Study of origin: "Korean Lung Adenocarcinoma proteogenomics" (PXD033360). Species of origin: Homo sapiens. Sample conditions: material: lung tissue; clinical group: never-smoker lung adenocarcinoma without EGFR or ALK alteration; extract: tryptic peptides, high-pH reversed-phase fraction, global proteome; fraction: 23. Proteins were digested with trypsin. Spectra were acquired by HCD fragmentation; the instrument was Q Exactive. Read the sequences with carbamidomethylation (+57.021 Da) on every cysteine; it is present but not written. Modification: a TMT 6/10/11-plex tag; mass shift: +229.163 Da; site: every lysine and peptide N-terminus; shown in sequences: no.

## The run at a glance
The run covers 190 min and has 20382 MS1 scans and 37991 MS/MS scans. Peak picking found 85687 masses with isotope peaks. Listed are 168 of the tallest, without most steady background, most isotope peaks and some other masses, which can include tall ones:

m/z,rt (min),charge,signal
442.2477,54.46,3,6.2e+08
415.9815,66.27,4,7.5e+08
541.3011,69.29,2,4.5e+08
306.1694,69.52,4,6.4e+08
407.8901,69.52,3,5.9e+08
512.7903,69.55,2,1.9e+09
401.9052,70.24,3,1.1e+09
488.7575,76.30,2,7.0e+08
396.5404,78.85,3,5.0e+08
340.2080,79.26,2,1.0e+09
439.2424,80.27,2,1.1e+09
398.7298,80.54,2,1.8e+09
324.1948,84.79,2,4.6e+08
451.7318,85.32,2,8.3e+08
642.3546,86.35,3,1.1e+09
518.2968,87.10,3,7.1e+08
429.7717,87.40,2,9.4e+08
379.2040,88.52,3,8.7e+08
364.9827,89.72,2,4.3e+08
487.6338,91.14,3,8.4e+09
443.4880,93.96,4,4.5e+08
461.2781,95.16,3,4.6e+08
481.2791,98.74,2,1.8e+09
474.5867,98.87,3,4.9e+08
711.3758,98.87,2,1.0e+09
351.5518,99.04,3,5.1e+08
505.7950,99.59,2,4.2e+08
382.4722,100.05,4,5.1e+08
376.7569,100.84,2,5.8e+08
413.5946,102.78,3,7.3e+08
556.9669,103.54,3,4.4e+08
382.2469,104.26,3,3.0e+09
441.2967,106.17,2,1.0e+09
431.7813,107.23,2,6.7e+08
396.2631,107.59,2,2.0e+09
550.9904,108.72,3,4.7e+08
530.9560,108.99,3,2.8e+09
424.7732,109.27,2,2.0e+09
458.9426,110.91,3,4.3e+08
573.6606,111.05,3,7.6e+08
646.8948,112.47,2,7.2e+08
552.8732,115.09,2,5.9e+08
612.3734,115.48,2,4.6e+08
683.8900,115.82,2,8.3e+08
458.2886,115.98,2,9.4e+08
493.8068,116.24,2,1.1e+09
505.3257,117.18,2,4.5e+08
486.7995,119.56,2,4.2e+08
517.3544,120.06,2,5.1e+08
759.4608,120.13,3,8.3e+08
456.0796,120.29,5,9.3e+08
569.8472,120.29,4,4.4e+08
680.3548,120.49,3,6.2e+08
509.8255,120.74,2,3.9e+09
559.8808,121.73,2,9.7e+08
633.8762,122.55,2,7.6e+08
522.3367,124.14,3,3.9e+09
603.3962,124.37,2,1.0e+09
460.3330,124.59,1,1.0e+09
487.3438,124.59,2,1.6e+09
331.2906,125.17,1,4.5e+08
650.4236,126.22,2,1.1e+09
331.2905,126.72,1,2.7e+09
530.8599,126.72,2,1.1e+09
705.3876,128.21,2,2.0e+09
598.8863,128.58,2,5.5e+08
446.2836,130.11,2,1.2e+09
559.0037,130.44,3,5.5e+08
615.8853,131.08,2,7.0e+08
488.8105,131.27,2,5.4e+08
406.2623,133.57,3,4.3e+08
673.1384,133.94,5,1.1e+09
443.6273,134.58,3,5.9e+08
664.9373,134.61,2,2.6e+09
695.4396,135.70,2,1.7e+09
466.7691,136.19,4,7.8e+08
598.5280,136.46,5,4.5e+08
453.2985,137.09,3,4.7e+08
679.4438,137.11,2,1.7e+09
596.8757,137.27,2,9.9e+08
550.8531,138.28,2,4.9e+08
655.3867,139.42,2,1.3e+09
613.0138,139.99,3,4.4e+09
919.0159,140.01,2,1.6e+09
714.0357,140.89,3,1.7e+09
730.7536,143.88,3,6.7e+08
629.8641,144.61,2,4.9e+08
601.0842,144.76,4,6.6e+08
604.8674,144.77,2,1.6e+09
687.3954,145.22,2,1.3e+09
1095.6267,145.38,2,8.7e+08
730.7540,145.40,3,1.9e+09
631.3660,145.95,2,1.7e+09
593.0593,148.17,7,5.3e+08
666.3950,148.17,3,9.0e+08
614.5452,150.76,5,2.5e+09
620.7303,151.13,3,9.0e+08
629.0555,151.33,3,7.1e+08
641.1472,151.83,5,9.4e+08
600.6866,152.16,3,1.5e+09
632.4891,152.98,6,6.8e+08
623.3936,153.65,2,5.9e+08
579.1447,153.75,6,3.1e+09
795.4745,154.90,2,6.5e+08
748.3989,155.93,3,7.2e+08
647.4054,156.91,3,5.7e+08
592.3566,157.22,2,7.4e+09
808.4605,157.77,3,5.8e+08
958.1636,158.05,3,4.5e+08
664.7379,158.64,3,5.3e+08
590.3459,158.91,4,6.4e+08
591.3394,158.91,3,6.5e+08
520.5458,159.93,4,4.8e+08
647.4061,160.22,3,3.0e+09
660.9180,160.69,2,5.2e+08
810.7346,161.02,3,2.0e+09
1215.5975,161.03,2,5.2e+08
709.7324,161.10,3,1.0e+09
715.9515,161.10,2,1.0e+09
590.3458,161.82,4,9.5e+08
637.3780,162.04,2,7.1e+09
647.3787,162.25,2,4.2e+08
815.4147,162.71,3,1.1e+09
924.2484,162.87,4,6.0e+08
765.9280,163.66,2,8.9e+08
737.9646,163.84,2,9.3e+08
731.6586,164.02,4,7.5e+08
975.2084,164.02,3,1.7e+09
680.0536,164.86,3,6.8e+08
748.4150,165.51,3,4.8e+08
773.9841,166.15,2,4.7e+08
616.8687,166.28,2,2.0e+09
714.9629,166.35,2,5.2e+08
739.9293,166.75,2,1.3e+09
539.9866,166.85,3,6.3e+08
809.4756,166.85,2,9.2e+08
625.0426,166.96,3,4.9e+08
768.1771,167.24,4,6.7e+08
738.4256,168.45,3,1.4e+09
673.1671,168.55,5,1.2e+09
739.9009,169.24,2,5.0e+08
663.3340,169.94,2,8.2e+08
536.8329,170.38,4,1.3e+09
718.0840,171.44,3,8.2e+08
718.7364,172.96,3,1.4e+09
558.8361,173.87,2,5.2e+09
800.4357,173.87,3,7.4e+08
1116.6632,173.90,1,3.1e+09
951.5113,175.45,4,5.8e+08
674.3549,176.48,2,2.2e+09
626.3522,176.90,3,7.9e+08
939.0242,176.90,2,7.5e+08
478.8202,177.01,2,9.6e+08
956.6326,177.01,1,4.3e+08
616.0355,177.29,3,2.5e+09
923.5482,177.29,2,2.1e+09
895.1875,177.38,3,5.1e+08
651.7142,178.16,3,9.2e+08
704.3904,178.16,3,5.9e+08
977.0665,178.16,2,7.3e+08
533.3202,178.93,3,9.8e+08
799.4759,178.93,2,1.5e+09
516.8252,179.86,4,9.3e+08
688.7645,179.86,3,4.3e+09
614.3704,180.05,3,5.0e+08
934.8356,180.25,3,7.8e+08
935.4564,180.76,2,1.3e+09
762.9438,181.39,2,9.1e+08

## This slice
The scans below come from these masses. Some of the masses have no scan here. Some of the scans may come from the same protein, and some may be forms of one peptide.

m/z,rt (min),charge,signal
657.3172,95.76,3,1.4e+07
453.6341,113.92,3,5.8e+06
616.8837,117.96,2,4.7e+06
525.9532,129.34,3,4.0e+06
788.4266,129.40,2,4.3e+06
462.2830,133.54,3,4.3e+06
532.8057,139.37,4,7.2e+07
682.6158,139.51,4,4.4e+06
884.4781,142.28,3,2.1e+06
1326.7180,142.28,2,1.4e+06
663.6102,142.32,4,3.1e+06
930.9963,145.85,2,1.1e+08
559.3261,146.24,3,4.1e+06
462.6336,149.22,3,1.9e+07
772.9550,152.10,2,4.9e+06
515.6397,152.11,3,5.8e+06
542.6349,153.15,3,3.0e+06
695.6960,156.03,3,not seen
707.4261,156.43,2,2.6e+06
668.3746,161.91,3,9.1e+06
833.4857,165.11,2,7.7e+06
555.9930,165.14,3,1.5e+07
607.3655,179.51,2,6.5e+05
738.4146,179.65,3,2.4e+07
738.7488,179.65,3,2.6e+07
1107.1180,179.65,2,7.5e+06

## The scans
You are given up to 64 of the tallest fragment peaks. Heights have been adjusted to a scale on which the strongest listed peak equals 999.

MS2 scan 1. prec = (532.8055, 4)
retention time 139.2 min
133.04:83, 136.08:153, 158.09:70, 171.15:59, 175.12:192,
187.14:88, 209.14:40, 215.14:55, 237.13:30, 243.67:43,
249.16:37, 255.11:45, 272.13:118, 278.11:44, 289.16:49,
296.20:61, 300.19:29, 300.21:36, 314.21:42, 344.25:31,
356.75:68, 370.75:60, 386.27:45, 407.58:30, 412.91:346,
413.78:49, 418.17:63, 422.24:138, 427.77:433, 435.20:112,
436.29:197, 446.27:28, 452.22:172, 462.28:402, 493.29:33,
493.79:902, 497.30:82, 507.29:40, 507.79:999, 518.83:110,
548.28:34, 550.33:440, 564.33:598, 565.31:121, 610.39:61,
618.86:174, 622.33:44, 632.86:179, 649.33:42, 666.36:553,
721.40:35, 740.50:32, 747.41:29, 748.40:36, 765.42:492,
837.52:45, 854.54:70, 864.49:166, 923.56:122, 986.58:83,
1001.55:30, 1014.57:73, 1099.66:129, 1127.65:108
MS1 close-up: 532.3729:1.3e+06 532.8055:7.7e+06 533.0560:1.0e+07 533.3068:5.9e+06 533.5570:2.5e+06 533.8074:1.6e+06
Rank 1: RQLLNCLHVVTLYNR, very strong, 99%
Annotated peaks: 133.04 (imm. C(cam)) | 136.08 (imm. Y) | 158.09 (y(1)-NH3) | 175.12 (y(1)) | 187.14 (internal-TL-CO) | 209.14 (internal-HV-CO) | 215.14 (internal-TL) | 237.13 (internal-HV) | 272.13 (y(2)-NH3) | 278.11 (internal-YN) | 289.16 (y(2)) | 300.19 (internal-VVT) | 314.21 (b(3)²⁺) | 370.75 (b(4)²⁺) | 386.27 (b(1)) | 422.24 (b(8)³⁺) | 427.77 (b(5)²⁺) | 435.20 (y(3)-NH3) | 452.22 (y(3)) | 497.30 (b(2)-NH3) | 507.79 (b(6)²⁺) | 548.28 (y(4)-NH3) | 564.33 (b(7)²⁺) | 565.31 (y(4)) | 610.39 (b(3)-NH3) | 632.86 (b(8)²⁺) | 649.33 (y(5)-NH3) | 666.36 (y(5)) | 740.50 (b(4)) | 747.41 (y(6)-H2O) | 748.40 (y(6)-NH3) | 765.42 (y(6)) | 837.52 (b(5)-NH3) | 854.54 (b(5)) | 864.49 (y(7)) | 986.58 (a(6)) | 1001.55 (y(8)) | 1014.57 (b(6)) | 1099.66 (a(7)) | 1127.65 (b(7))

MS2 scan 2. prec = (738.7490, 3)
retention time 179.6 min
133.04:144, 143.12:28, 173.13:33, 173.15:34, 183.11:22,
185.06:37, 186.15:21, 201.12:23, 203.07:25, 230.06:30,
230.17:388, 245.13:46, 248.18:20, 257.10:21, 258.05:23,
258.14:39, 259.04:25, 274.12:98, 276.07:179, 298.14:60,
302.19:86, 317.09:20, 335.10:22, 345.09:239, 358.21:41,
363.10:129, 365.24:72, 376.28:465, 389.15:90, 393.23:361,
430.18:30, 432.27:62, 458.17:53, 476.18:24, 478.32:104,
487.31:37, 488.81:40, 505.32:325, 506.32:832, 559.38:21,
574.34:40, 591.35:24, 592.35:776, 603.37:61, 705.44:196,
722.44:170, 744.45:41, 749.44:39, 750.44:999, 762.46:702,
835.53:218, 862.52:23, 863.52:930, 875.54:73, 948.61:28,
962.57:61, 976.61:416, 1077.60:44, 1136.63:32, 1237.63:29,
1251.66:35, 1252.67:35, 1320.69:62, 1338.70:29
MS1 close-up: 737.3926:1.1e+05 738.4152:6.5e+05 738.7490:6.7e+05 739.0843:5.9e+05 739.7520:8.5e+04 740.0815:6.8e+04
Rank 1: YLPFILCDSLGLSEK as its M+1 isotope, very strong, 99%
Annotated peaks: 133.04 (imm. C(cam)) | 173.13 (internal-SL-CO) | 183.11 (internal-SL-H2O) | 185.06 (internal-DS-H2O) | 201.12 (internal-SL) | 203.07 (internal-DS) | 230.17 (whole tag) | 245.13 (internal-PF) | 258.14 (internal-SLG) | 274.12 (internal-LC) | 276.07 (internal-CD) | 345.09 (internal-CDS-H2O) | 358.21 (internal-LPF) | 363.10 (internal-CDS) | 365.24 (a(1)) | 376.28 (y(1)) | 389.15 (internal-LCD) | 393.23 (b(1)) | 476.18 (internal-LCDS) | 478.32 (a(2)) | 487.31 (y(2)-H2O) | 505.32 (y(2)) | 506.32 (b(2)) | 574.34 (y(3)-H2O) | 592.35 (y(3)) | 603.37 (b(3)) | 705.44 (y(4)) | 722.44 (a(4)) | 744.45 (y(5)-H2O) | 750.44 (b(4)) | 762.46 (y(5)) | 835.53 (a(5)) | 863.52 (b(5)) | 875.54 (y(6)) | 948.61 (a(6)) | 962.57 (y(7)) | 976.61 (b(6)) | 1077.60 (y(8)) | 1136.63 (b(7)) | 1237.63 (y(9)) | 1251.66 (b(8)) | 1252.67 (b(8)+i) | 1320.69 (b(9)-H2O) | 1338.70 (b(9))

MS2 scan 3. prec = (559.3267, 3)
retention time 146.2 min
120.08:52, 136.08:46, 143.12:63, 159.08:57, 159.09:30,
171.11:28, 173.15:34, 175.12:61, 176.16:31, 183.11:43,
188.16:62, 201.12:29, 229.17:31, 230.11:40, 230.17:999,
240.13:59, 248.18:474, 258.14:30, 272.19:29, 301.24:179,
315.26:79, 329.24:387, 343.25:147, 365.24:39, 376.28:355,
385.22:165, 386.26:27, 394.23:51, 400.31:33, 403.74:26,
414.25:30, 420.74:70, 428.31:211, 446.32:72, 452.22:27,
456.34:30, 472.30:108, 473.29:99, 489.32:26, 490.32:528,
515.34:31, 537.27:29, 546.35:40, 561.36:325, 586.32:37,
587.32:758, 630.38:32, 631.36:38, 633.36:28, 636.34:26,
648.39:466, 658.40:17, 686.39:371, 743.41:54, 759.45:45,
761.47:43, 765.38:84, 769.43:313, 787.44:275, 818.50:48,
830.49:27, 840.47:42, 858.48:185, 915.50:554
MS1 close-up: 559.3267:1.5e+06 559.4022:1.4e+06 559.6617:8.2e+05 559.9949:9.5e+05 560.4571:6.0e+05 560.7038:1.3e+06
Rank 1: IEDVTAGLSANK, very strong, 99%
Annotated peaks: 143.12 (internal-GL-CO) | 159.08 (internal-SA) | 171.11 (internal-GL) | 183.11 (internal-VT-H2O) | 201.12 (internal-VT) | 230.11 (internal-TAG) | 230.17 (whole tag) | 240.13 (internal-GLS-H2O) | 258.14 (internal-GLS) | 315.26 (a(1)) | 343.25 (b(1)) | 376.28 (y(1)) | 472.30 (b(2)) | 473.29 (y(2)-NH3) | 490.32 (y(2)) | 561.36 (y(3)) | 587.32 (b(3)) | 630.38 (y(4)-H2O) | 631.36 (y(4)-NH3) | 648.39 (y(4)) | 658.40 (a(4)) | 686.39 (b(4)) | 759.45 (a(5)) | 761.47 (y(5)) | 769.43 (b(5)-H2O) | 787.44 (b(5)) | 818.50 (y(6)) | 830.49 (a(6)) | 840.47 (b(6)-H2O) | 858.48 (b(6)) | 915.50 (b(7))

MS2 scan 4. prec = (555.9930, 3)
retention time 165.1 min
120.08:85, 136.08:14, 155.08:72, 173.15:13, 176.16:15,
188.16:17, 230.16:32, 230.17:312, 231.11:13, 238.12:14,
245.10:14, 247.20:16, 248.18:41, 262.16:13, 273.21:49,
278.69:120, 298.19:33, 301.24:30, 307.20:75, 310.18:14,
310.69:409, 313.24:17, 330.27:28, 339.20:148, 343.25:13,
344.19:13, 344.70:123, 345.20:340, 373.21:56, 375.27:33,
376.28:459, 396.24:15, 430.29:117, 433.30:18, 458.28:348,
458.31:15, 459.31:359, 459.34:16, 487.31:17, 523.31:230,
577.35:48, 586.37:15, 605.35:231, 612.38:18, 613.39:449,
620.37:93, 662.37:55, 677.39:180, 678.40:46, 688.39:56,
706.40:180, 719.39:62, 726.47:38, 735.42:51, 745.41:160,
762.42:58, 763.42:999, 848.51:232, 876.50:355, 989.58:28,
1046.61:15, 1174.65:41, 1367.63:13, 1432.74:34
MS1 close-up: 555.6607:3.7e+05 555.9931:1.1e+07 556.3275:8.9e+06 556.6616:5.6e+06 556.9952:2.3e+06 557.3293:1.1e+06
Rank 1: DIFTGLIGPM(+15.99)K, very strong, 99%
Annotated peaks: 120.08 (imm. F) | 155.08 (internal-GP) | 230.16 (y(2)-CH4SO²⁺) | 230.17 (whole tag) | 245.10 (internal-PM(+15.99)) | 262.16 (y(2)²⁺) | 278.69 (y(3)-CH4SO²⁺) | 307.20 (y(4)-CH4SO²⁺) | 310.69 (y(3)²⁺) | 339.20 (y(4)²⁺) | 345.20 (b(1)) | 376.28 (y(1)) | 430.29 (a(2)) | 458.28 (b(2)) | 459.31 (y(2)-CH4SO) | 523.31 (y(2)) | 577.35 (a(3)) | 605.35 (b(3)) | 613.39 (y(4)-CH4SO) | 620.37 (y(3)) | 677.39 (y(4)) | 688.39 (b(4)-H2O) | 706.40 (b(4)) | 726.47 (y(5)-CH4SO) | 735.42 (a(5)) | 745.41 (b(5)-H2O) | 763.42 (b(5)) | 848.51 (a(6)) | 876.50 (b(6)) | 989.58 (b(7)) | 1046.61 (b(8))

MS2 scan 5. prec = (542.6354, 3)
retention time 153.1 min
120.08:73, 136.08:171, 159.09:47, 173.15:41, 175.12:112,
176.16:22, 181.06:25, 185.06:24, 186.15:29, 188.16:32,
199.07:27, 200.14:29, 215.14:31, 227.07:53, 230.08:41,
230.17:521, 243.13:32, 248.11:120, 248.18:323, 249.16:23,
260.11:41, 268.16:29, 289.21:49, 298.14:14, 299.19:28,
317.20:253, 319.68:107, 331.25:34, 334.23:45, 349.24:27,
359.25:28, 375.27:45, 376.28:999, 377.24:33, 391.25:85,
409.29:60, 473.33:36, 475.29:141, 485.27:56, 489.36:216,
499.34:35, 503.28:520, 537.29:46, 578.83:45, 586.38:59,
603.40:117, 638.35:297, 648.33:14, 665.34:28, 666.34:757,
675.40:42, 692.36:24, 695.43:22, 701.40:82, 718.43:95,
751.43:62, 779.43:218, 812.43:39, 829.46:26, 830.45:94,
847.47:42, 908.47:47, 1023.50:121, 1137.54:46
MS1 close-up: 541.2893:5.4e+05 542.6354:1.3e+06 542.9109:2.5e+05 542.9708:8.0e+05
Rank 1: SWYLEDNIK, very strong, 99%
Annotated peaks: 136.08 (imm. Y) | 159.09 (imm. W) | 215.14 (internal-LE-CO) | 230.08 (internal-DN) | 230.17 (whole tag) | 243.13 (internal-LE) | 289.21 (a(1)) | 317.20 (b(1)) | 359.25 (y(1)-NH3) | 376.28 (y(1)) | 475.29 (a(2)) | 485.27 (b(2)-H2O) | 489.36 (y(2)) | 503.28 (b(2)) | 586.38 (y(3)-NH3) | 603.40 (y(3)) | 638.35 (a(3)) | 648.33 (b(3)-H2O) | 666.34 (b(3)) | 701.40 (y(4)-NH3) | 718.43 (y(4)) | 751.43 (a(4)) | 779.43 (b(4)) | 829.46 (y(5)-H2O) | 830.45 (y(5)-NH3) | 847.47 (y(5)) | 908.47 (b(5)) | 1023.50 (b(6)) | 1137.54 (b(7))

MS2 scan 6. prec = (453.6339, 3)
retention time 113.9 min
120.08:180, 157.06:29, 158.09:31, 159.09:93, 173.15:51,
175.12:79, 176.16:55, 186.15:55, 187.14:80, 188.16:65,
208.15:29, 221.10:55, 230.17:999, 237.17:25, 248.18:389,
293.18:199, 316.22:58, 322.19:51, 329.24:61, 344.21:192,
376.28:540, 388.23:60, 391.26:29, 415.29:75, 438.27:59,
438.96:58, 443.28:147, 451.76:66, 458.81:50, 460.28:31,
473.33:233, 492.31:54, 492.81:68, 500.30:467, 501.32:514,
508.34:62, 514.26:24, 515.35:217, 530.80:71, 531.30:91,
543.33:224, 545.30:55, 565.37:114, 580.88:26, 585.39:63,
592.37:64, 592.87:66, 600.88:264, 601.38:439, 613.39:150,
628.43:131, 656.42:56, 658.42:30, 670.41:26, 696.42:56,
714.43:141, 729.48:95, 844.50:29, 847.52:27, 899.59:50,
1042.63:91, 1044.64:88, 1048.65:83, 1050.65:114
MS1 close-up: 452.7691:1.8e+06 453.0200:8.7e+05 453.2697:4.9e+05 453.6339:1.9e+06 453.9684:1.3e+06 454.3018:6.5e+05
Rank 1: NVGLTLRK, very strong, 99%
Annotated peaks: 230.17 (whole tag) | 316.22 (a(1)) | 344.21 (b(1)) | 376.28 (y(1)) | 415.29 (a(2)) | 443.28 (b(2)) | 458.81 (y(6)²⁺) | 492.31 (b(7)²⁺) | 500.30 (b(3)) | 508.34 (y(7)²⁺) | 515.35 (y(2)-NH3) | 585.39 (a(4)) | 613.39 (b(4)) | 628.43 (y(3)-NH3) | 696.42 (b(5)-H2O) | 714.43 (b(5)) | 729.48 (y(4)-NH3) | 899.59 (y(6)-NH3)

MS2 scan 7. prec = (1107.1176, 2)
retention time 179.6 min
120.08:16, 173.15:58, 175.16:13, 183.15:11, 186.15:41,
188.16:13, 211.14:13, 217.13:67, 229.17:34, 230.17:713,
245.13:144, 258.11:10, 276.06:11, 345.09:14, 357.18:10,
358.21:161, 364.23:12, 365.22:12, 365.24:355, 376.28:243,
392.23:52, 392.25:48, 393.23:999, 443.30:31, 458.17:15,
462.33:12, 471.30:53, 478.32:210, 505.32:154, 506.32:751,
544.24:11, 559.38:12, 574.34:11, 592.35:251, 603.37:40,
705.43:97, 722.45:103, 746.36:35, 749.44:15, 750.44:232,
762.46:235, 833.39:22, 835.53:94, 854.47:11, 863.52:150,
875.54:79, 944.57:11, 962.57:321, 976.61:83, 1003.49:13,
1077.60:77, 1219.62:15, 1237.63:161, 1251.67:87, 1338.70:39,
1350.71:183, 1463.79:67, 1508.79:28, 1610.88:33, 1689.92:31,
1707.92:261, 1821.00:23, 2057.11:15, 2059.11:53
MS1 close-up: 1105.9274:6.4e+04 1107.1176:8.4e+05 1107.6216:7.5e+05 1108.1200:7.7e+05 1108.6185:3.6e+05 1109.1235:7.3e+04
Rank 1: YLPFILCDSLGLSEK, very strong, 99%
Annotated peaks: 120.08 (imm. F) | 183.15 (internal-LP-CO) | 211.14 (internal-LP) | 217.13 (internal-PF-CO) | 230.17 (whole tag) | 245.13 (internal-PF) | 276.06 (internal-CD) | 358.21 (internal-LPF) | 365.24 (a(1)) | 376.28 (y(1)) | 393.23 (b(1)) | 471.30 (internal-LPFI) | 478.32 (a(2)) | 505.32 (y(2)) | 506.32 (b(2)) | 574.34 (y(3)-H2O) | 592.35 (y(3)) | 603.37 (b(3)) | 705.43 (y(4)) | 722.45 (a(4)) | 746.36 (internal-PFILCD) | 750.44 (b(4)) | 762.46 (y(5)) | 835.53 (a(5)) | 854.47 (y(13)²⁺) | 863.52 (b(5)) | 875.54 (y(6)) | 944.57 (y(7)-H2O) | 962.57 (y(7)) | 976.61 (b(6)) | 1077.60 (y(8)) | 1219.62 (y(9)-H2O) | 1237.63 (y(9)) | 1251.67 (b(8)) | 1338.70 (b(9)) | 1350.71 (y(10)) | 1463.79 (y(11)) | 1508.79 (b(11)) | 1610.88 (y(12)) | 1689.92 (y(13)-H2O) | 1707.92 (y(13)) | 1821.00 (y(14))

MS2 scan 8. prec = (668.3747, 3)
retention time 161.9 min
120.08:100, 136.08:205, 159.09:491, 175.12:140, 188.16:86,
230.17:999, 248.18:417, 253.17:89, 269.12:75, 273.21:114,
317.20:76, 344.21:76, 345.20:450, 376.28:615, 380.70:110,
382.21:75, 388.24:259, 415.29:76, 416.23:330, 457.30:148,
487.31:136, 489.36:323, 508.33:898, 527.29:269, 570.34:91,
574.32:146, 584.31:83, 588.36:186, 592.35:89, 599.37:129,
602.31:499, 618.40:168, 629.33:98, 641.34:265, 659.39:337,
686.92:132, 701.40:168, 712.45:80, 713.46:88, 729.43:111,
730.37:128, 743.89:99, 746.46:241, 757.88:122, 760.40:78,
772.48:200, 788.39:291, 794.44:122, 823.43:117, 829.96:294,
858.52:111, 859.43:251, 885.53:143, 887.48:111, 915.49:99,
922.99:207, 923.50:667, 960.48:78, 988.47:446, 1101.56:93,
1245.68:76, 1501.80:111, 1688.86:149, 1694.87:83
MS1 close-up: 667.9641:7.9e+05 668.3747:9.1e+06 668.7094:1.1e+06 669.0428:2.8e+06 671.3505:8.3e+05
Rank 1: DAWWAEIRQEIK, very strong, 99%
Annotated peaks: 159.09 (imm. W) | 230.17 (whole tag) | 317.20 (a(1)) | 345.20 (b(1)) | 376.28 (y(1)) | 388.24 (a(2)) | 416.23 (b(2)) | 489.36 (y(2)) | 508.33 (y(6)²⁺) | 527.29 (internal-EIRQ) | 574.32 (a(3)) | 602.31 (b(3)) | 618.40 (y(3)) | 629.33 (b(8)²⁺) | 701.40 (y(9)²⁺) | 729.43 (y(4)-NH3) | 746.46 (y(4)) | 757.88 (b(10)²⁺) | 760.40 (a(4)) | 788.39 (b(4)) | 794.44 (y(10)²⁺) | 829.96 (y(11)²⁺) | 859.43 (b(5)) | 885.53 (y(5)-NH3) | 960.48 (a(6)) | 988.47 (b(6)) | 1101.56 (b(7))

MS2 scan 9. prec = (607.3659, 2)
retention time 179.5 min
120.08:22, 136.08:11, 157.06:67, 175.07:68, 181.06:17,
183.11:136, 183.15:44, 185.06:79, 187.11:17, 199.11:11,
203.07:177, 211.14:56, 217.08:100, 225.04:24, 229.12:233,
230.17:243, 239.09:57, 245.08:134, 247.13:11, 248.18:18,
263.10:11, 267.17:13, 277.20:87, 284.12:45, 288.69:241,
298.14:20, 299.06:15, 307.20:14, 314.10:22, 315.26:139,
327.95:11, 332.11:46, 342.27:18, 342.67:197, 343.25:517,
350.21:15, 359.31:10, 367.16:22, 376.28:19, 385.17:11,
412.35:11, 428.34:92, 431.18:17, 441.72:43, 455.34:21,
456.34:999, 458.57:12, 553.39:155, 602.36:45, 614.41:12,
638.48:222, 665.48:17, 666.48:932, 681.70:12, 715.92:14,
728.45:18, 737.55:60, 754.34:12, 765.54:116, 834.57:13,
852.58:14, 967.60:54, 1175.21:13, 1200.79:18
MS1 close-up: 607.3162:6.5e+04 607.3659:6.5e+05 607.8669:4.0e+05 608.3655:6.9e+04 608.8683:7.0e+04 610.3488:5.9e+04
Rank 1: LLPLVSDEV, very strong, 99%
Annotated peaks: 175.07 (internal-SD-CO) | 183.15 (internal-LP-CO) | 185.06 (internal-SD-H2O) | 187.11 (internal-VS) | 203.07 (internal-SD) | 211.14 (internal-LP) | 217.08 (internal-DE-CO) | 229.12 (y(2)-H2O) | 230.17 (whole tag) | 245.08 (internal-DE) | 247.13 (y(2)) | 314.10 (internal-SDE-H2O) | 315.26 (a(1)) | 332.11 (internal-SDE) | 343.25 (b(1)) | 428.34 (a(2)) | 431.18 (y(4)-H2O) | 456.34 (b(2)) | 553.39 (b(3)) | 638.48 (a(4)) | 666.48 (b(4)) | 737.55 (a(5)) | 765.54 (b(5)) | 834.57 (b(6)-H2O) | 852.58 (b(6)) | 967.60 (b(7))

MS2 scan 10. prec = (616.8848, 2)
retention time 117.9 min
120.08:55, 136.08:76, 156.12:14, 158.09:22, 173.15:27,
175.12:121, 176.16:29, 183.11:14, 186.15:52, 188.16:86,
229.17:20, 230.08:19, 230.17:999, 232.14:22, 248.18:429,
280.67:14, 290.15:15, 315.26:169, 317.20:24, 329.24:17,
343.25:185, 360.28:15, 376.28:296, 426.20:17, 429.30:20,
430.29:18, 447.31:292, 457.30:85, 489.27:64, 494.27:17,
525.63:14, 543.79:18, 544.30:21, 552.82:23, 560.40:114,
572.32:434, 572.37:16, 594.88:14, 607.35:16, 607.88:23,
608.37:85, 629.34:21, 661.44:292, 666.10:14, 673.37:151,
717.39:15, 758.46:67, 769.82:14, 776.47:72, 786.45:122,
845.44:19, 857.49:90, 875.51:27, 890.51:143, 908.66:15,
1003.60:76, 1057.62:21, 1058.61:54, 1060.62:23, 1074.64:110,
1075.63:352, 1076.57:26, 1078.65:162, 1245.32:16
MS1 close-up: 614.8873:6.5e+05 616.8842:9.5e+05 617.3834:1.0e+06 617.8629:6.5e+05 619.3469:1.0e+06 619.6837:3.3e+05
Rank 1: INDTIAK, weak, 50%; or LNDTLAK, weak, 50%
Annotated peaks for the first candidate: 230.08 (internal-ND) | 230.17 (whole tag) | 315.26 (a(1)) | 343.25 (b(1)) | 376.28 (y(1)) | 429.30 (a(2)) | 430.29 (y(2)-NH3) | 447.31 (y(2)) | 457.30 (b(2)) | 560.40 (y(3)) | 572.32 (b(3)) | 607.88 (p-H2O²⁺) | 608.37 (p-NH3²⁺) | 661.44 (y(4)) | 673.37 (b(4)) | 758.46 (y(5)-H2O) | 776.47 (y(5)) | 786.45 (b(5)) | 857.49 (b(6)) | 890.51 (y(6))

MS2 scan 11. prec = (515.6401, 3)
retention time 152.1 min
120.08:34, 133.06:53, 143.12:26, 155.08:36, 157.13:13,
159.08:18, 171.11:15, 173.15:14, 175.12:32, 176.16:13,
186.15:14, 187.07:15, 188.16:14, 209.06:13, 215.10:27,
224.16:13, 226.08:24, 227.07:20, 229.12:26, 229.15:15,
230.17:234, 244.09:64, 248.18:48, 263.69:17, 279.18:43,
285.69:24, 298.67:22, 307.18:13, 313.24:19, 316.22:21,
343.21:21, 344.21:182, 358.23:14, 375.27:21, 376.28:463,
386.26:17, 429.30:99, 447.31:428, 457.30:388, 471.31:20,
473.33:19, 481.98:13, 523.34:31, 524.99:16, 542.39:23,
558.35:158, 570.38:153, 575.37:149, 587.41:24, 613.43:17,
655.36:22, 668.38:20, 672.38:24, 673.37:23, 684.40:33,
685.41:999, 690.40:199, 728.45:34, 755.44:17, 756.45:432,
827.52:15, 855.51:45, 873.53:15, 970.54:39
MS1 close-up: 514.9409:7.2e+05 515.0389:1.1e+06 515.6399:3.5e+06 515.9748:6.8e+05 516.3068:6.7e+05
Rank 1: NLLDAVDQAK, very strong, 99%
Annotated peaks: 143.12 (internal-AV-CO) | 159.08 (internal-DA-CO) | 171.11 (internal-AV) | 187.07 (internal-DA) | 215.10 (internal-VD) | 224.16 (y(2)²⁺) | 229.12 (internal-LD) | 230.17 (whole tag) | 244.09 (internal-DQ) | 316.22 (a(1)) | 344.21 (b(1)) | 376.28 (y(1)) | 429.30 (a(2)) | 447.31 (y(2)) | 457.30 (b(2)) | 542.39 (a(3)) | 558.35 (y(3)-NH3) | 570.38 (b(3)) | 575.37 (y(3)) | 668.38 (b(4)-NH3) | 672.38 (y(4)-H2O) | 673.37 (y(4)-NH3) | 685.41 (b(4)) | 690.40 (y(4)) | 728.45 (a(5)) | 756.45 (b(5)) | 827.52 (a(6)) | 855.51 (b(6)) | 970.54 (b(7))

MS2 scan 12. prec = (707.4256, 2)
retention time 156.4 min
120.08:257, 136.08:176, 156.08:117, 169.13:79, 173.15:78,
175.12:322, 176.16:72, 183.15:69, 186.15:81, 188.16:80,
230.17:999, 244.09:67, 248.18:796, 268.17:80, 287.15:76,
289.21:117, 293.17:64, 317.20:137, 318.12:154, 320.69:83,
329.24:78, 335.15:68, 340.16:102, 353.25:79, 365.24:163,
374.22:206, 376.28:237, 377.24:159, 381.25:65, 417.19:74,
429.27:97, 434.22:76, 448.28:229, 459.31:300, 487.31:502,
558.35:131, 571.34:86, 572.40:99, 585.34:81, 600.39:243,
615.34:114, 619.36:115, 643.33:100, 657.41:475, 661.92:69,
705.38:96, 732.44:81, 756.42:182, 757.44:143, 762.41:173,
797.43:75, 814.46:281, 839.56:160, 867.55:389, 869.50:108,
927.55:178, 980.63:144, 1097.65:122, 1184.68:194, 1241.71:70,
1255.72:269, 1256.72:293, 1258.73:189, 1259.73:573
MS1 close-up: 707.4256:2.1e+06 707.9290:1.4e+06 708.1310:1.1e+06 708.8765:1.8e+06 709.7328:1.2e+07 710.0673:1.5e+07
Rank 1: SGLIGPLIVCR, very strong, 99%
Annotated peaks: 175.12 (y(1)) | 230.17 (whole tag) | 268.17 (internal-IGP) | 289.21 (a(1)) | 317.20 (b(1)) | 318.12 (y(2)-NH3) | 335.15 (y(2)) | 374.22 (b(2)) | 381.25 (internal-LIGP) | 417.19 (y(3)-NH3) | 434.22 (y(3)) | 459.31 (a(3)) | 487.31 (b(3)) | 572.40 (a(4)) | 600.39 (b(4)) | 657.41 (b(5)) | 757.44 (y(6)) | 797.43 (y(7)-NH3) | 814.46 (y(7)) | 839.56 (a(7)) | 867.55 (b(7)) | 927.55 (y(8)) | 980.63 (b(8)) | 1097.65 (y(10))

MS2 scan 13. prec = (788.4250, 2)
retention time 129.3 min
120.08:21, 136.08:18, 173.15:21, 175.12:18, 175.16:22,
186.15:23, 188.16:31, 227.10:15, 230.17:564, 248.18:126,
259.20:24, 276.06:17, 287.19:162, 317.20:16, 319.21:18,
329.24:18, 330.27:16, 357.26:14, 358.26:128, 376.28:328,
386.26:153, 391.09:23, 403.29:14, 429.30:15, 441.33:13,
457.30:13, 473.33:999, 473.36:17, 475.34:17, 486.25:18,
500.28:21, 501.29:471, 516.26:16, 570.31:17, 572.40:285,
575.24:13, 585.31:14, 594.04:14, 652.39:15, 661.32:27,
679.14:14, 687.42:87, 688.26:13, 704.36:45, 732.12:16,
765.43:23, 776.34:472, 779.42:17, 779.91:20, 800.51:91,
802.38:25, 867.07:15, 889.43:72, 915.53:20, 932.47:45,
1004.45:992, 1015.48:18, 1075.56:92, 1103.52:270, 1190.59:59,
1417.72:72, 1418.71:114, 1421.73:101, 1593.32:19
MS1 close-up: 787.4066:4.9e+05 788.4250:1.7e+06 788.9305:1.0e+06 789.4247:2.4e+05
Rank 1: GVDCDIDVPK, very strong, 99%
Annotated peaks: 230.17 (whole tag) | 259.20 (a(1)) | 276.06 (internal-DC) | 287.19 (b(1)) | 358.26 (a(2)) | 376.28 (y(1)) | 386.26 (b(2)) | 391.09 (internal-DCD) | 473.33 (y(2)) | 501.29 (b(3)) | 572.40 (y(3)) | 661.32 (b(4)) | 687.42 (y(4)) | 776.34 (b(5)) | 779.42 (p-H2O²⁺) | 779.91 (p-NH3²⁺) | 800.51 (y(5)) | 889.43 (b(6)) | 915.53 (y(6)) | 1004.45 (b(7)) | 1075.56 (y(7)) | 1103.52 (b(8)) | 1190.59 (y(8))

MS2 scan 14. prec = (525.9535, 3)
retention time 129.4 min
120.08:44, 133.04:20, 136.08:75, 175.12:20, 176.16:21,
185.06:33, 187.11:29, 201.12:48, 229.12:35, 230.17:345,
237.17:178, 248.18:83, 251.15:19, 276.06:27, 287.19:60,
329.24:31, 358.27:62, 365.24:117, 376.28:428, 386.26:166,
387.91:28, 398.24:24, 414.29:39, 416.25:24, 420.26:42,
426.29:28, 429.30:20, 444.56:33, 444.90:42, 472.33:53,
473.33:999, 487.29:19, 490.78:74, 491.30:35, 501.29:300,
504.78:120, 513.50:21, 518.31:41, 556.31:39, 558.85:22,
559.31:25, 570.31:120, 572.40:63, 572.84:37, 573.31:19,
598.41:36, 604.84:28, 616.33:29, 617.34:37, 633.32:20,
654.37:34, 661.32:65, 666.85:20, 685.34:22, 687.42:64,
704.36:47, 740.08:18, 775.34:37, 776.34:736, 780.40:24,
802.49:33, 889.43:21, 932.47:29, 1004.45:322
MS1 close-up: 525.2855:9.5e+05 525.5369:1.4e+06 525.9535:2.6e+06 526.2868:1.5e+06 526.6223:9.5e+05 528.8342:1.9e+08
Same neutral mass as scan 13, in a different charge state and at about the same time. Shared peaks include scan 13's b(4), b(5), b(6), b(7), y(1), y(2), y(3) and y(4).
Rank 1: GVDCDIDVPK, very strong, 99%
Annotated peaks: 133.04 (imm. C(cam)) | 201.12 (internal-DI-CO) | 229.12 (internal-DI) | 230.17 (whole tag) | 237.17 (y(2)²⁺) | 276.06 (internal-DC) | 287.19 (b(1)) | 358.27 (a(2)) | 376.28 (y(1)) | 386.26 (b(2)) | 473.33 (y(2)) | 501.29 (b(3)) | 572.40 (y(3)) | 633.32 (a(4)) | 661.32 (b(4)) | 687.42 (y(4)) | 776.34 (b(5)) | 889.43 (b(6)) | 1004.45 (b(7))

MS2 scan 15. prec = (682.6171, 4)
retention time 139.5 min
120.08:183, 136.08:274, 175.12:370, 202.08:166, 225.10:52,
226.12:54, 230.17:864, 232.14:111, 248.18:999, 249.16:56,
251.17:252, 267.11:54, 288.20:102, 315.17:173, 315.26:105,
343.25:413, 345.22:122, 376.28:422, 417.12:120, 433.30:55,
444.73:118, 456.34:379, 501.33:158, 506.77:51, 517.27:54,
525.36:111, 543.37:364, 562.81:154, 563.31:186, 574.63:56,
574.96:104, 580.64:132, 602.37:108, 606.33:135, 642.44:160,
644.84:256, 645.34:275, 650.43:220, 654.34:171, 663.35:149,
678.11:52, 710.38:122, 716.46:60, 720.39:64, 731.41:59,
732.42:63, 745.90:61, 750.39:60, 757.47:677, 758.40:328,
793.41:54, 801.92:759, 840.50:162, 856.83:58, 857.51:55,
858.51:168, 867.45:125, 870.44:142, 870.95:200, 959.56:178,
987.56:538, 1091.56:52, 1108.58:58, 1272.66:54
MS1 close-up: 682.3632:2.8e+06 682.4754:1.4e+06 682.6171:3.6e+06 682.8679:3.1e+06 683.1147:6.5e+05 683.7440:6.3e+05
Rank 1: LISVDTEHSNIYLQNGPDRIGR as its M+1 isotope, very strong, 99%
Annotated peaks: 136.08 (imm. Y) | 175.12 (y(1)) | 202.08 (internal-SN) | 225.10 (internal-HS) | 230.17 (whole tag) | 232.14 (y(2)) | 251.17 (y(4)²⁺) | 267.11 (internal-EH) | 315.17 (internal-SNI) | 315.26 (a(1)) | 343.25 (b(1)) | 345.22 (y(3)) | 456.34 (b(2)) | 501.33 (y(4)) | 506.77 (y(9)²⁺) | 525.36 (b(3)-H2O) | 543.37 (b(3)) | 562.81 (b(8)²⁺) | 563.31 (y(10)²⁺) | 580.64 (y(15)³⁺) | 606.33 (b(9)²⁺) | 642.44 (b(4)) | 644.84 (y(11)²⁺) | 645.34 (y(11)²⁺+i) | 654.34 (b(10)-H2O²⁺) | 663.35 (b(10)²⁺) | 678.11 (p-NH3⁴⁺) | 757.47 (b(5)) | 758.40 (y(13)²⁺) | 793.41 (y(14)-NH3²⁺) | 801.92 (y(14)²⁺) | 840.50 (b(6)-H2O) | 858.51 (b(6)) | 867.45 (y(8)-NH3) | 870.44 (y(15)²⁺) | 870.95 (y(15)²⁺+i) | 959.56 (a(7)) | 987.56 (b(7)) | 1108.58 (y(10)-NH3)

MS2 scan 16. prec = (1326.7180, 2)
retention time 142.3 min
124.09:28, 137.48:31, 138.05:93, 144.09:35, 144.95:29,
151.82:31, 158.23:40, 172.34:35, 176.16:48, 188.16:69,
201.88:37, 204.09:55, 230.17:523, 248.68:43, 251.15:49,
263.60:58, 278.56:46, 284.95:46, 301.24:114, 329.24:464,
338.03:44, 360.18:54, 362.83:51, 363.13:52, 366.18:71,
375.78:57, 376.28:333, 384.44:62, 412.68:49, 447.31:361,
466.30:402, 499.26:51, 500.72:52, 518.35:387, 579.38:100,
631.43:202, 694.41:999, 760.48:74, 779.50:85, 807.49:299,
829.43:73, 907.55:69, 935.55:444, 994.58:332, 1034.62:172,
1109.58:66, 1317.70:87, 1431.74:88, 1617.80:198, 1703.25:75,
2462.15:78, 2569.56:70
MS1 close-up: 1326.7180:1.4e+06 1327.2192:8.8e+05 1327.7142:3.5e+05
Rank 1: VHLDIQVGEHANDYAEIAAK as its M+1 isotope, very strong, 99%
Annotated peaks: 230.17 (whole tag) | 251.15 (internal-HL) | 301.24 (a(1)) | 329.24 (b(1)) | 366.18 (internal-HLD) | 376.28 (y(1)) | 447.31 (y(2)) | 466.30 (b(2)) | 518.35 (y(3)) | 579.38 (b(3)) | 631.43 (y(4)) | 694.41 (b(4)) | 760.48 (y(5)) | 779.50 (a(5)) | 807.49 (b(5)) | 829.43 (b(13)²⁺) | 907.55 (a(6)) | 935.55 (b(6)) | 994.58 (y(7)) | 1034.62 (b(7)) | 1317.70 (p-NH3²⁺) | 1431.74 (y(11)) | 1617.80 (y(13))

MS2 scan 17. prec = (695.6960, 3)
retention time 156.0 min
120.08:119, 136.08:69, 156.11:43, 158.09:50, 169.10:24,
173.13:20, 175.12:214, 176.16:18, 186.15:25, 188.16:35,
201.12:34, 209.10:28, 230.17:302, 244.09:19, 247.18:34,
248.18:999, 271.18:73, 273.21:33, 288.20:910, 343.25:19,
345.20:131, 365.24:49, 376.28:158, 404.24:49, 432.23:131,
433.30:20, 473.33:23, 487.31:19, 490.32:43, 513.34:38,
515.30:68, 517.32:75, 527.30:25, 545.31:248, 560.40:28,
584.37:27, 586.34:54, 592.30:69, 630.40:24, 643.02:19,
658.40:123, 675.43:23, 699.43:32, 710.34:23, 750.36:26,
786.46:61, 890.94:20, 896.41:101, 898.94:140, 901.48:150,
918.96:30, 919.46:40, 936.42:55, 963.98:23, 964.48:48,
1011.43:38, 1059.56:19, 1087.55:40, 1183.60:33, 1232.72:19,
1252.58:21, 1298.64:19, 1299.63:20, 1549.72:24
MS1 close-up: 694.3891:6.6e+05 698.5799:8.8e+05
Rank 1: unassigned

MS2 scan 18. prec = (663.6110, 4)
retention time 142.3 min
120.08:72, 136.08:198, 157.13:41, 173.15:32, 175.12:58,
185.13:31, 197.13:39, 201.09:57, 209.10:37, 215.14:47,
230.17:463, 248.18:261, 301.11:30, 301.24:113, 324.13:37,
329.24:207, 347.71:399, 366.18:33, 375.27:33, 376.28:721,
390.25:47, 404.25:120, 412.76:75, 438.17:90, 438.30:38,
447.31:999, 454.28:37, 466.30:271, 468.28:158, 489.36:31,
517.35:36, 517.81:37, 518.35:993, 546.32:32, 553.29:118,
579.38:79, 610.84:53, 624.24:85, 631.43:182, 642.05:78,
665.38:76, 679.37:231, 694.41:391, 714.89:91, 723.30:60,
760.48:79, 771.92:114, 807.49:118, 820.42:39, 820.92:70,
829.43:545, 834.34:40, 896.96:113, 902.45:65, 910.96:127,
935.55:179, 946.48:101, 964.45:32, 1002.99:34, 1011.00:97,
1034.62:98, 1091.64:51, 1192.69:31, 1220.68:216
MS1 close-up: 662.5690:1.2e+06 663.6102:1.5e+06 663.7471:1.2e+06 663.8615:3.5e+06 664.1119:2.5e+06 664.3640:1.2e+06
Rank 1: VHLDIQVGEHANDYAEIAAK, very strong, 99%
Annotated peaks: 136.08 (imm. Y) | 157.13 (internal-IA-CO) | 185.13 (internal-IA) | 201.09 (internal-AE) | 209.10 (internal-HA) | 230.17 (whole tag) | 301.11 (internal-AND) | 301.24 (a(1)) | 324.13 (internal-GEH) | 329.24 (b(1)) | 347.71 (b(4)²⁺) | 366.18 (internal-HLD) | 376.28 (y(1)) | 404.25 (b(5)²⁺) | 438.17 (internal-HAND) | 438.30 (a(2)) | 447.31 (y(2)) | 466.30 (b(2)) | 468.28 (b(6)²⁺) | 517.81 (b(7)²⁺) | 518.35 (y(3)) | 546.32 (b(8)²⁺) | 553.29 (b(13)³⁺) | 579.38 (b(3)) | 610.84 (b(9)²⁺) | 631.43 (y(4)) | 679.37 (b(10)²⁺) | 694.41 (b(4)) | 714.89 (b(11)²⁺) | 760.48 (y(5)) | 771.92 (b(12)²⁺) | 807.49 (b(5)) | 820.42 (b(13)-H2O²⁺) | 820.92 (b(13)-NH3²⁺) | 829.43 (b(13)²⁺) | 902.45 (b(14)-NH3²⁺) | 910.96 (b(14)²⁺) | 935.55 (b(6)) | 946.48 (b(15)²⁺) | 1011.00 (b(16)²⁺) | 1034.62 (b(7)) | 1091.64 (b(8)) | 1192.69 (a(9)) | 1220.68 (b(9))

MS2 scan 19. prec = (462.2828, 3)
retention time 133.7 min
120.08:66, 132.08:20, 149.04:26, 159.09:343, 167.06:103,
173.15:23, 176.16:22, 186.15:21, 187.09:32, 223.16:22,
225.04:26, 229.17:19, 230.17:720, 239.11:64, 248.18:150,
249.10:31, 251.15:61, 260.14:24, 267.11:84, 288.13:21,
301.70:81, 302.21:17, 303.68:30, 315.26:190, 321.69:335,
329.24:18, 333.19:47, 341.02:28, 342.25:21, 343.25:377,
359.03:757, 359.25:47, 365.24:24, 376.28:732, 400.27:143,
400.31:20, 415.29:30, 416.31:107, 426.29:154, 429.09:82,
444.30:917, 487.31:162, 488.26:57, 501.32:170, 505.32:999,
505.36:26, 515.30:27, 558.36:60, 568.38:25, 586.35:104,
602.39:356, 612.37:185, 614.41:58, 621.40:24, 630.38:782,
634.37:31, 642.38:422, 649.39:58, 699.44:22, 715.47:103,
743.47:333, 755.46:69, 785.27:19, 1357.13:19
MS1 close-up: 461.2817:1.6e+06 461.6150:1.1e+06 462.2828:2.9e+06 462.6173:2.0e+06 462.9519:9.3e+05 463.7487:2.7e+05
Rank 1: LTWLHEK, very strong, 99%
Annotated peaks: 159.09 (imm. W) | 223.16 (internal-LH-CO) | 230.17 (whole tag) | 239.11 (internal-HE-CO) | 249.10 (internal-HE-H2O) | 251.15 (internal-LH) | 260.14 (internal-TW-CO) | 267.11 (internal-HE) | 288.13 (internal-TW) | 315.26 (a(1)) | 321.69 (y(3)²⁺) | 343.25 (b(1)) | 359.25 (y(1)-NH3) | 376.28 (y(1)) | 416.31 (a(2)) | 426.29 (b(2)-H2O) | 444.30 (b(2)) | 487.31 (y(2)-H2O) | 505.32 (y(2)) | 602.39 (a(3)) | 612.37 (b(3)-H2O) | 630.38 (b(3)) | 642.38 (y(3)) | 715.47 (a(4)) | 743.47 (b(4)) | 755.46 (y(4))

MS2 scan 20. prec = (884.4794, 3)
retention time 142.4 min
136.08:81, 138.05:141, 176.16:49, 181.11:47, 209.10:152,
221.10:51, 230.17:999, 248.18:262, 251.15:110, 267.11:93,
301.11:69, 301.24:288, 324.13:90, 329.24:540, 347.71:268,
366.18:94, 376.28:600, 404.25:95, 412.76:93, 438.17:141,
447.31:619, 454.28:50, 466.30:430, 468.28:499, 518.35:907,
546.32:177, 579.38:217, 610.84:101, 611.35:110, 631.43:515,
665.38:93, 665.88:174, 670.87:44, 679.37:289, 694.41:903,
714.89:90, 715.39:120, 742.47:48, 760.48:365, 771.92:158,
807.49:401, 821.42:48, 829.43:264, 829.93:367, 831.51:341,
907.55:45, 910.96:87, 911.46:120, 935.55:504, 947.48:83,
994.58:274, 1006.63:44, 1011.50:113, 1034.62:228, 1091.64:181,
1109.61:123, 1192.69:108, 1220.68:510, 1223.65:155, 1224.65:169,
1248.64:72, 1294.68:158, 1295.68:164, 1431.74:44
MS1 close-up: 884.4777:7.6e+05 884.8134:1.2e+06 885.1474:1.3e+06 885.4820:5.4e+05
The same neutral mass as scan 18, in a different charge state and at about the same time. Recurring here: scan 18's b(12)²⁺, b(13)²⁺, b(14)²⁺, y(1), y(2), y(3), y(4) and y(5).
Rank 1: VHLDIQVGEHANDYAEIAAK, very strong, 99%
Annotated peaks: 136.08 (imm. Y) | 181.11 (internal-HA-CO) | 209.10 (internal-HA) | 230.17 (whole tag) | 251.15 (internal-HL) | 267.11 (internal-EH) | 301.11 (internal-AND) | 301.24 (a(1)) | 324.13 (internal-GEH) | 329.24 (b(1)) | 347.71 (b(4)²⁺) | 366.18 (internal-HLD) | 376.28 (y(1)) | 404.25 (b(5)²⁺) | 438.17 (internal-HAND) | 447.31 (y(2)) | 466.30 (b(2)) | 468.28 (b(6)²⁺) | 518.35 (y(3)) | 546.32 (b(8)²⁺) | 579.38 (b(3)) | 610.84 (b(9)²⁺) | 611.35 (b(9)²⁺+i) | 631.43 (y(4)) | 670.87 (b(10)-NH3²⁺) | 679.37 (b(10)²⁺) | 694.41 (b(4)) | 714.89 (b(11)²⁺) | 715.39 (b(11)²⁺+i) | 742.47 (y(5)-H2O) | 760.48 (y(5)) | 771.92 (b(12)²⁺) | 807.49 (b(5)) | 829.43 (b(13)²⁺) | 829.93 (b(13)²⁺+i) | 831.51 (y(6)) | 907.55 (a(6)) | 910.96 (b(14)²⁺) | 911.46 (b(14)²⁺+i) | 935.55 (b(6)) | 994.58 (y(7)) | 1006.63 (a(7)) | 1034.62 (b(7)) | 1091.64 (b(8)) | 1109.61 (y(8)) | 1192.69 (a(9)) | 1220.68 (b(9)) | 1223.65 (y(9)) | 1224.65 (y(9)+i) | 1294.68 (y(10)) | 1295.68 (y(10)+i) | 1431.74 (y(11))

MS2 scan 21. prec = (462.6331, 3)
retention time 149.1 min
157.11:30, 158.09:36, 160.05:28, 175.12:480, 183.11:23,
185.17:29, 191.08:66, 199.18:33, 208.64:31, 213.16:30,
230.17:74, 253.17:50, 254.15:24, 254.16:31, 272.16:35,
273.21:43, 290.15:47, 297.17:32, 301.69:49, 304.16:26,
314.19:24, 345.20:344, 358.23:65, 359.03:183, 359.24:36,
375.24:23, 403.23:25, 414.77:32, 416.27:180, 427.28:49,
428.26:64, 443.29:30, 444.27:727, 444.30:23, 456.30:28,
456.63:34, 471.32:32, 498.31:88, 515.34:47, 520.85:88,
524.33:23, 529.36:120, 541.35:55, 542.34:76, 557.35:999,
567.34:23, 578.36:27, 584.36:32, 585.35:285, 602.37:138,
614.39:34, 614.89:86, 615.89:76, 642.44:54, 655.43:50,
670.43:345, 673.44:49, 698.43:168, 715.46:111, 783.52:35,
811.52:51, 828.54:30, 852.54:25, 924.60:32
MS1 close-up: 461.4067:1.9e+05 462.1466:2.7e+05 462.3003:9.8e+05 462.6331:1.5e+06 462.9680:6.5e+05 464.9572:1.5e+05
Rank 1: DVLILSALRR as its M+1 isotope, very strong, 99%
Annotated peaks: 157.11 (y(1)-H2O) | 158.09 (y(1)-NH3) | 175.12 (y(1)) | 185.17 (internal-VL-CO) | 213.16 (internal-VL) | 230.17 (whole tag) | 254.15 (internal-LSA-H2O) | 272.16 (internal-LSA) | 301.69 (y(5)²⁺) | 314.19 (y(2)-NH3) | 345.20 (b(1)) | 358.23 (y(6)²⁺) | 414.77 (y(7)²⁺) | 416.27 (a(2)) | 427.28 (y(3)-NH3) | 428.26 (internal-SALR) | 444.27 (b(2)) | 444.30 (y(3)) | 456.30 (p-H2O³⁺) | 456.63 (p-H2O³⁺+i) | 471.32 (y(8)²⁺) | 498.31 (y(4)-NH3) | 515.34 (y(4)) | 520.85 (y(9)²⁺) | 529.36 (a(3)) | 557.35 (b(3)) | 584.36 (y(5)-H2O) | 585.35 (y(5)-NH3) | 602.37 (y(5)) | 642.44 (a(4)) | 670.43 (b(4)) | 698.43 (y(6)-NH3) | 715.46 (y(6)) | 783.52 (b(5)) | 811.52 (y(7)-NH3) | 828.54 (y(7)) | 852.54 (b(6)-H2O) | 924.60 (y(8)-NH3)

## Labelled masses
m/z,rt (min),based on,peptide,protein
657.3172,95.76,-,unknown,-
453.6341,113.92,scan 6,NVGLTLRK,PTK2B
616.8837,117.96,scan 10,INDTIAK (I or L uncertain),C2CD5 (or a close relative)
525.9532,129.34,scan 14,GVDCDIDVPK,PTPN11
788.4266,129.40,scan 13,GVDCDIDVPK,PTPN11
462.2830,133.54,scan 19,LTWLHEK,IFI44
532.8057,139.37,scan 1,RQLLNCLHVVTLYNR,PYGB
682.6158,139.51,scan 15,LISVDTEHSNIYLQNGPDRIGR as its M+1 isotope,CP
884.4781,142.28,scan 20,VHLDIQVGEHANDYAEIAAK,TMED9
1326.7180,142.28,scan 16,VHLDIQVGEHANDYAEIAAK as its M+1 isotope,TMED9
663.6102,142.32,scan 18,VHLDIQVGEHANDYAEIAAK,TMED9
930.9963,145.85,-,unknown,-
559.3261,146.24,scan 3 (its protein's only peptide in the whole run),IEDVTAGLSANK,PLEKHA7 (rests on one peptide)
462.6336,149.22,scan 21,DVLILSALRR as its M+1 isotope,IFI44
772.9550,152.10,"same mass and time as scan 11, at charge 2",NLLDAVDQAK,PTK2B
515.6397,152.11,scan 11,NLLDAVDQAK,PTK2B
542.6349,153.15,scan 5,SWYLEDNIK,CP
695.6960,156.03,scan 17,unknown,-
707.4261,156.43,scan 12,SGLIGPLIVCR,CP
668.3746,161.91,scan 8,DAWWAEIRQEIK,C2CD5
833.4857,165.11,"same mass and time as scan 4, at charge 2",DIFTGLIGPM(+15.99)K,CP
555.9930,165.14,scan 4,DIFTGLIGPM(+15.99)K,CP
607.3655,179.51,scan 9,LLPLVSDEV,PYGB
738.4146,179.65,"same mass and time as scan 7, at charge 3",YLPFILCDSLGLSEK,IFI44
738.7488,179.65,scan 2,YLPFILCDSLGLSEK as its M+1 isotope,IFI44
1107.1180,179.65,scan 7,YLPFILCDSLGLSEK,IFI44

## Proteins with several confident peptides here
- Scans 1 and 9: 2 peptides of Glycogen phosphorylase, brain form (PYGB, P11216). These scans cover residues 522-530 and 576-590 of its 843 residues.
- Scans 2, 7, 19 and 21: 3 peptides of Interferon-induced protein 44 (IFI44, Q8TCB0). These scans cover residues 7-13, 244-258 and 403-412 of its 444 residues.
- Scans 4, 5, 12 and 15: 4 peptides of Ceruloplasmin (CP, P00450). These scans cover residues 44-65, 229-237, 548-558 and 891-901 of its 1065 residues.
- Scans 6 and 11: 2 peptides of Protein-tyrosine kinase 2-beta (PTK2B, Q14289). These scans cover residues 912-919 and 989-998 of its 1009 residues.
- Scans 8 and 10: 2 peptides of C2 domain-containing protein 5 (C2CD5, Q86YS7). These scans cover residues 389-400 and 618-624 of its 1000 residues. 1 of the peptides could also come from a close relative.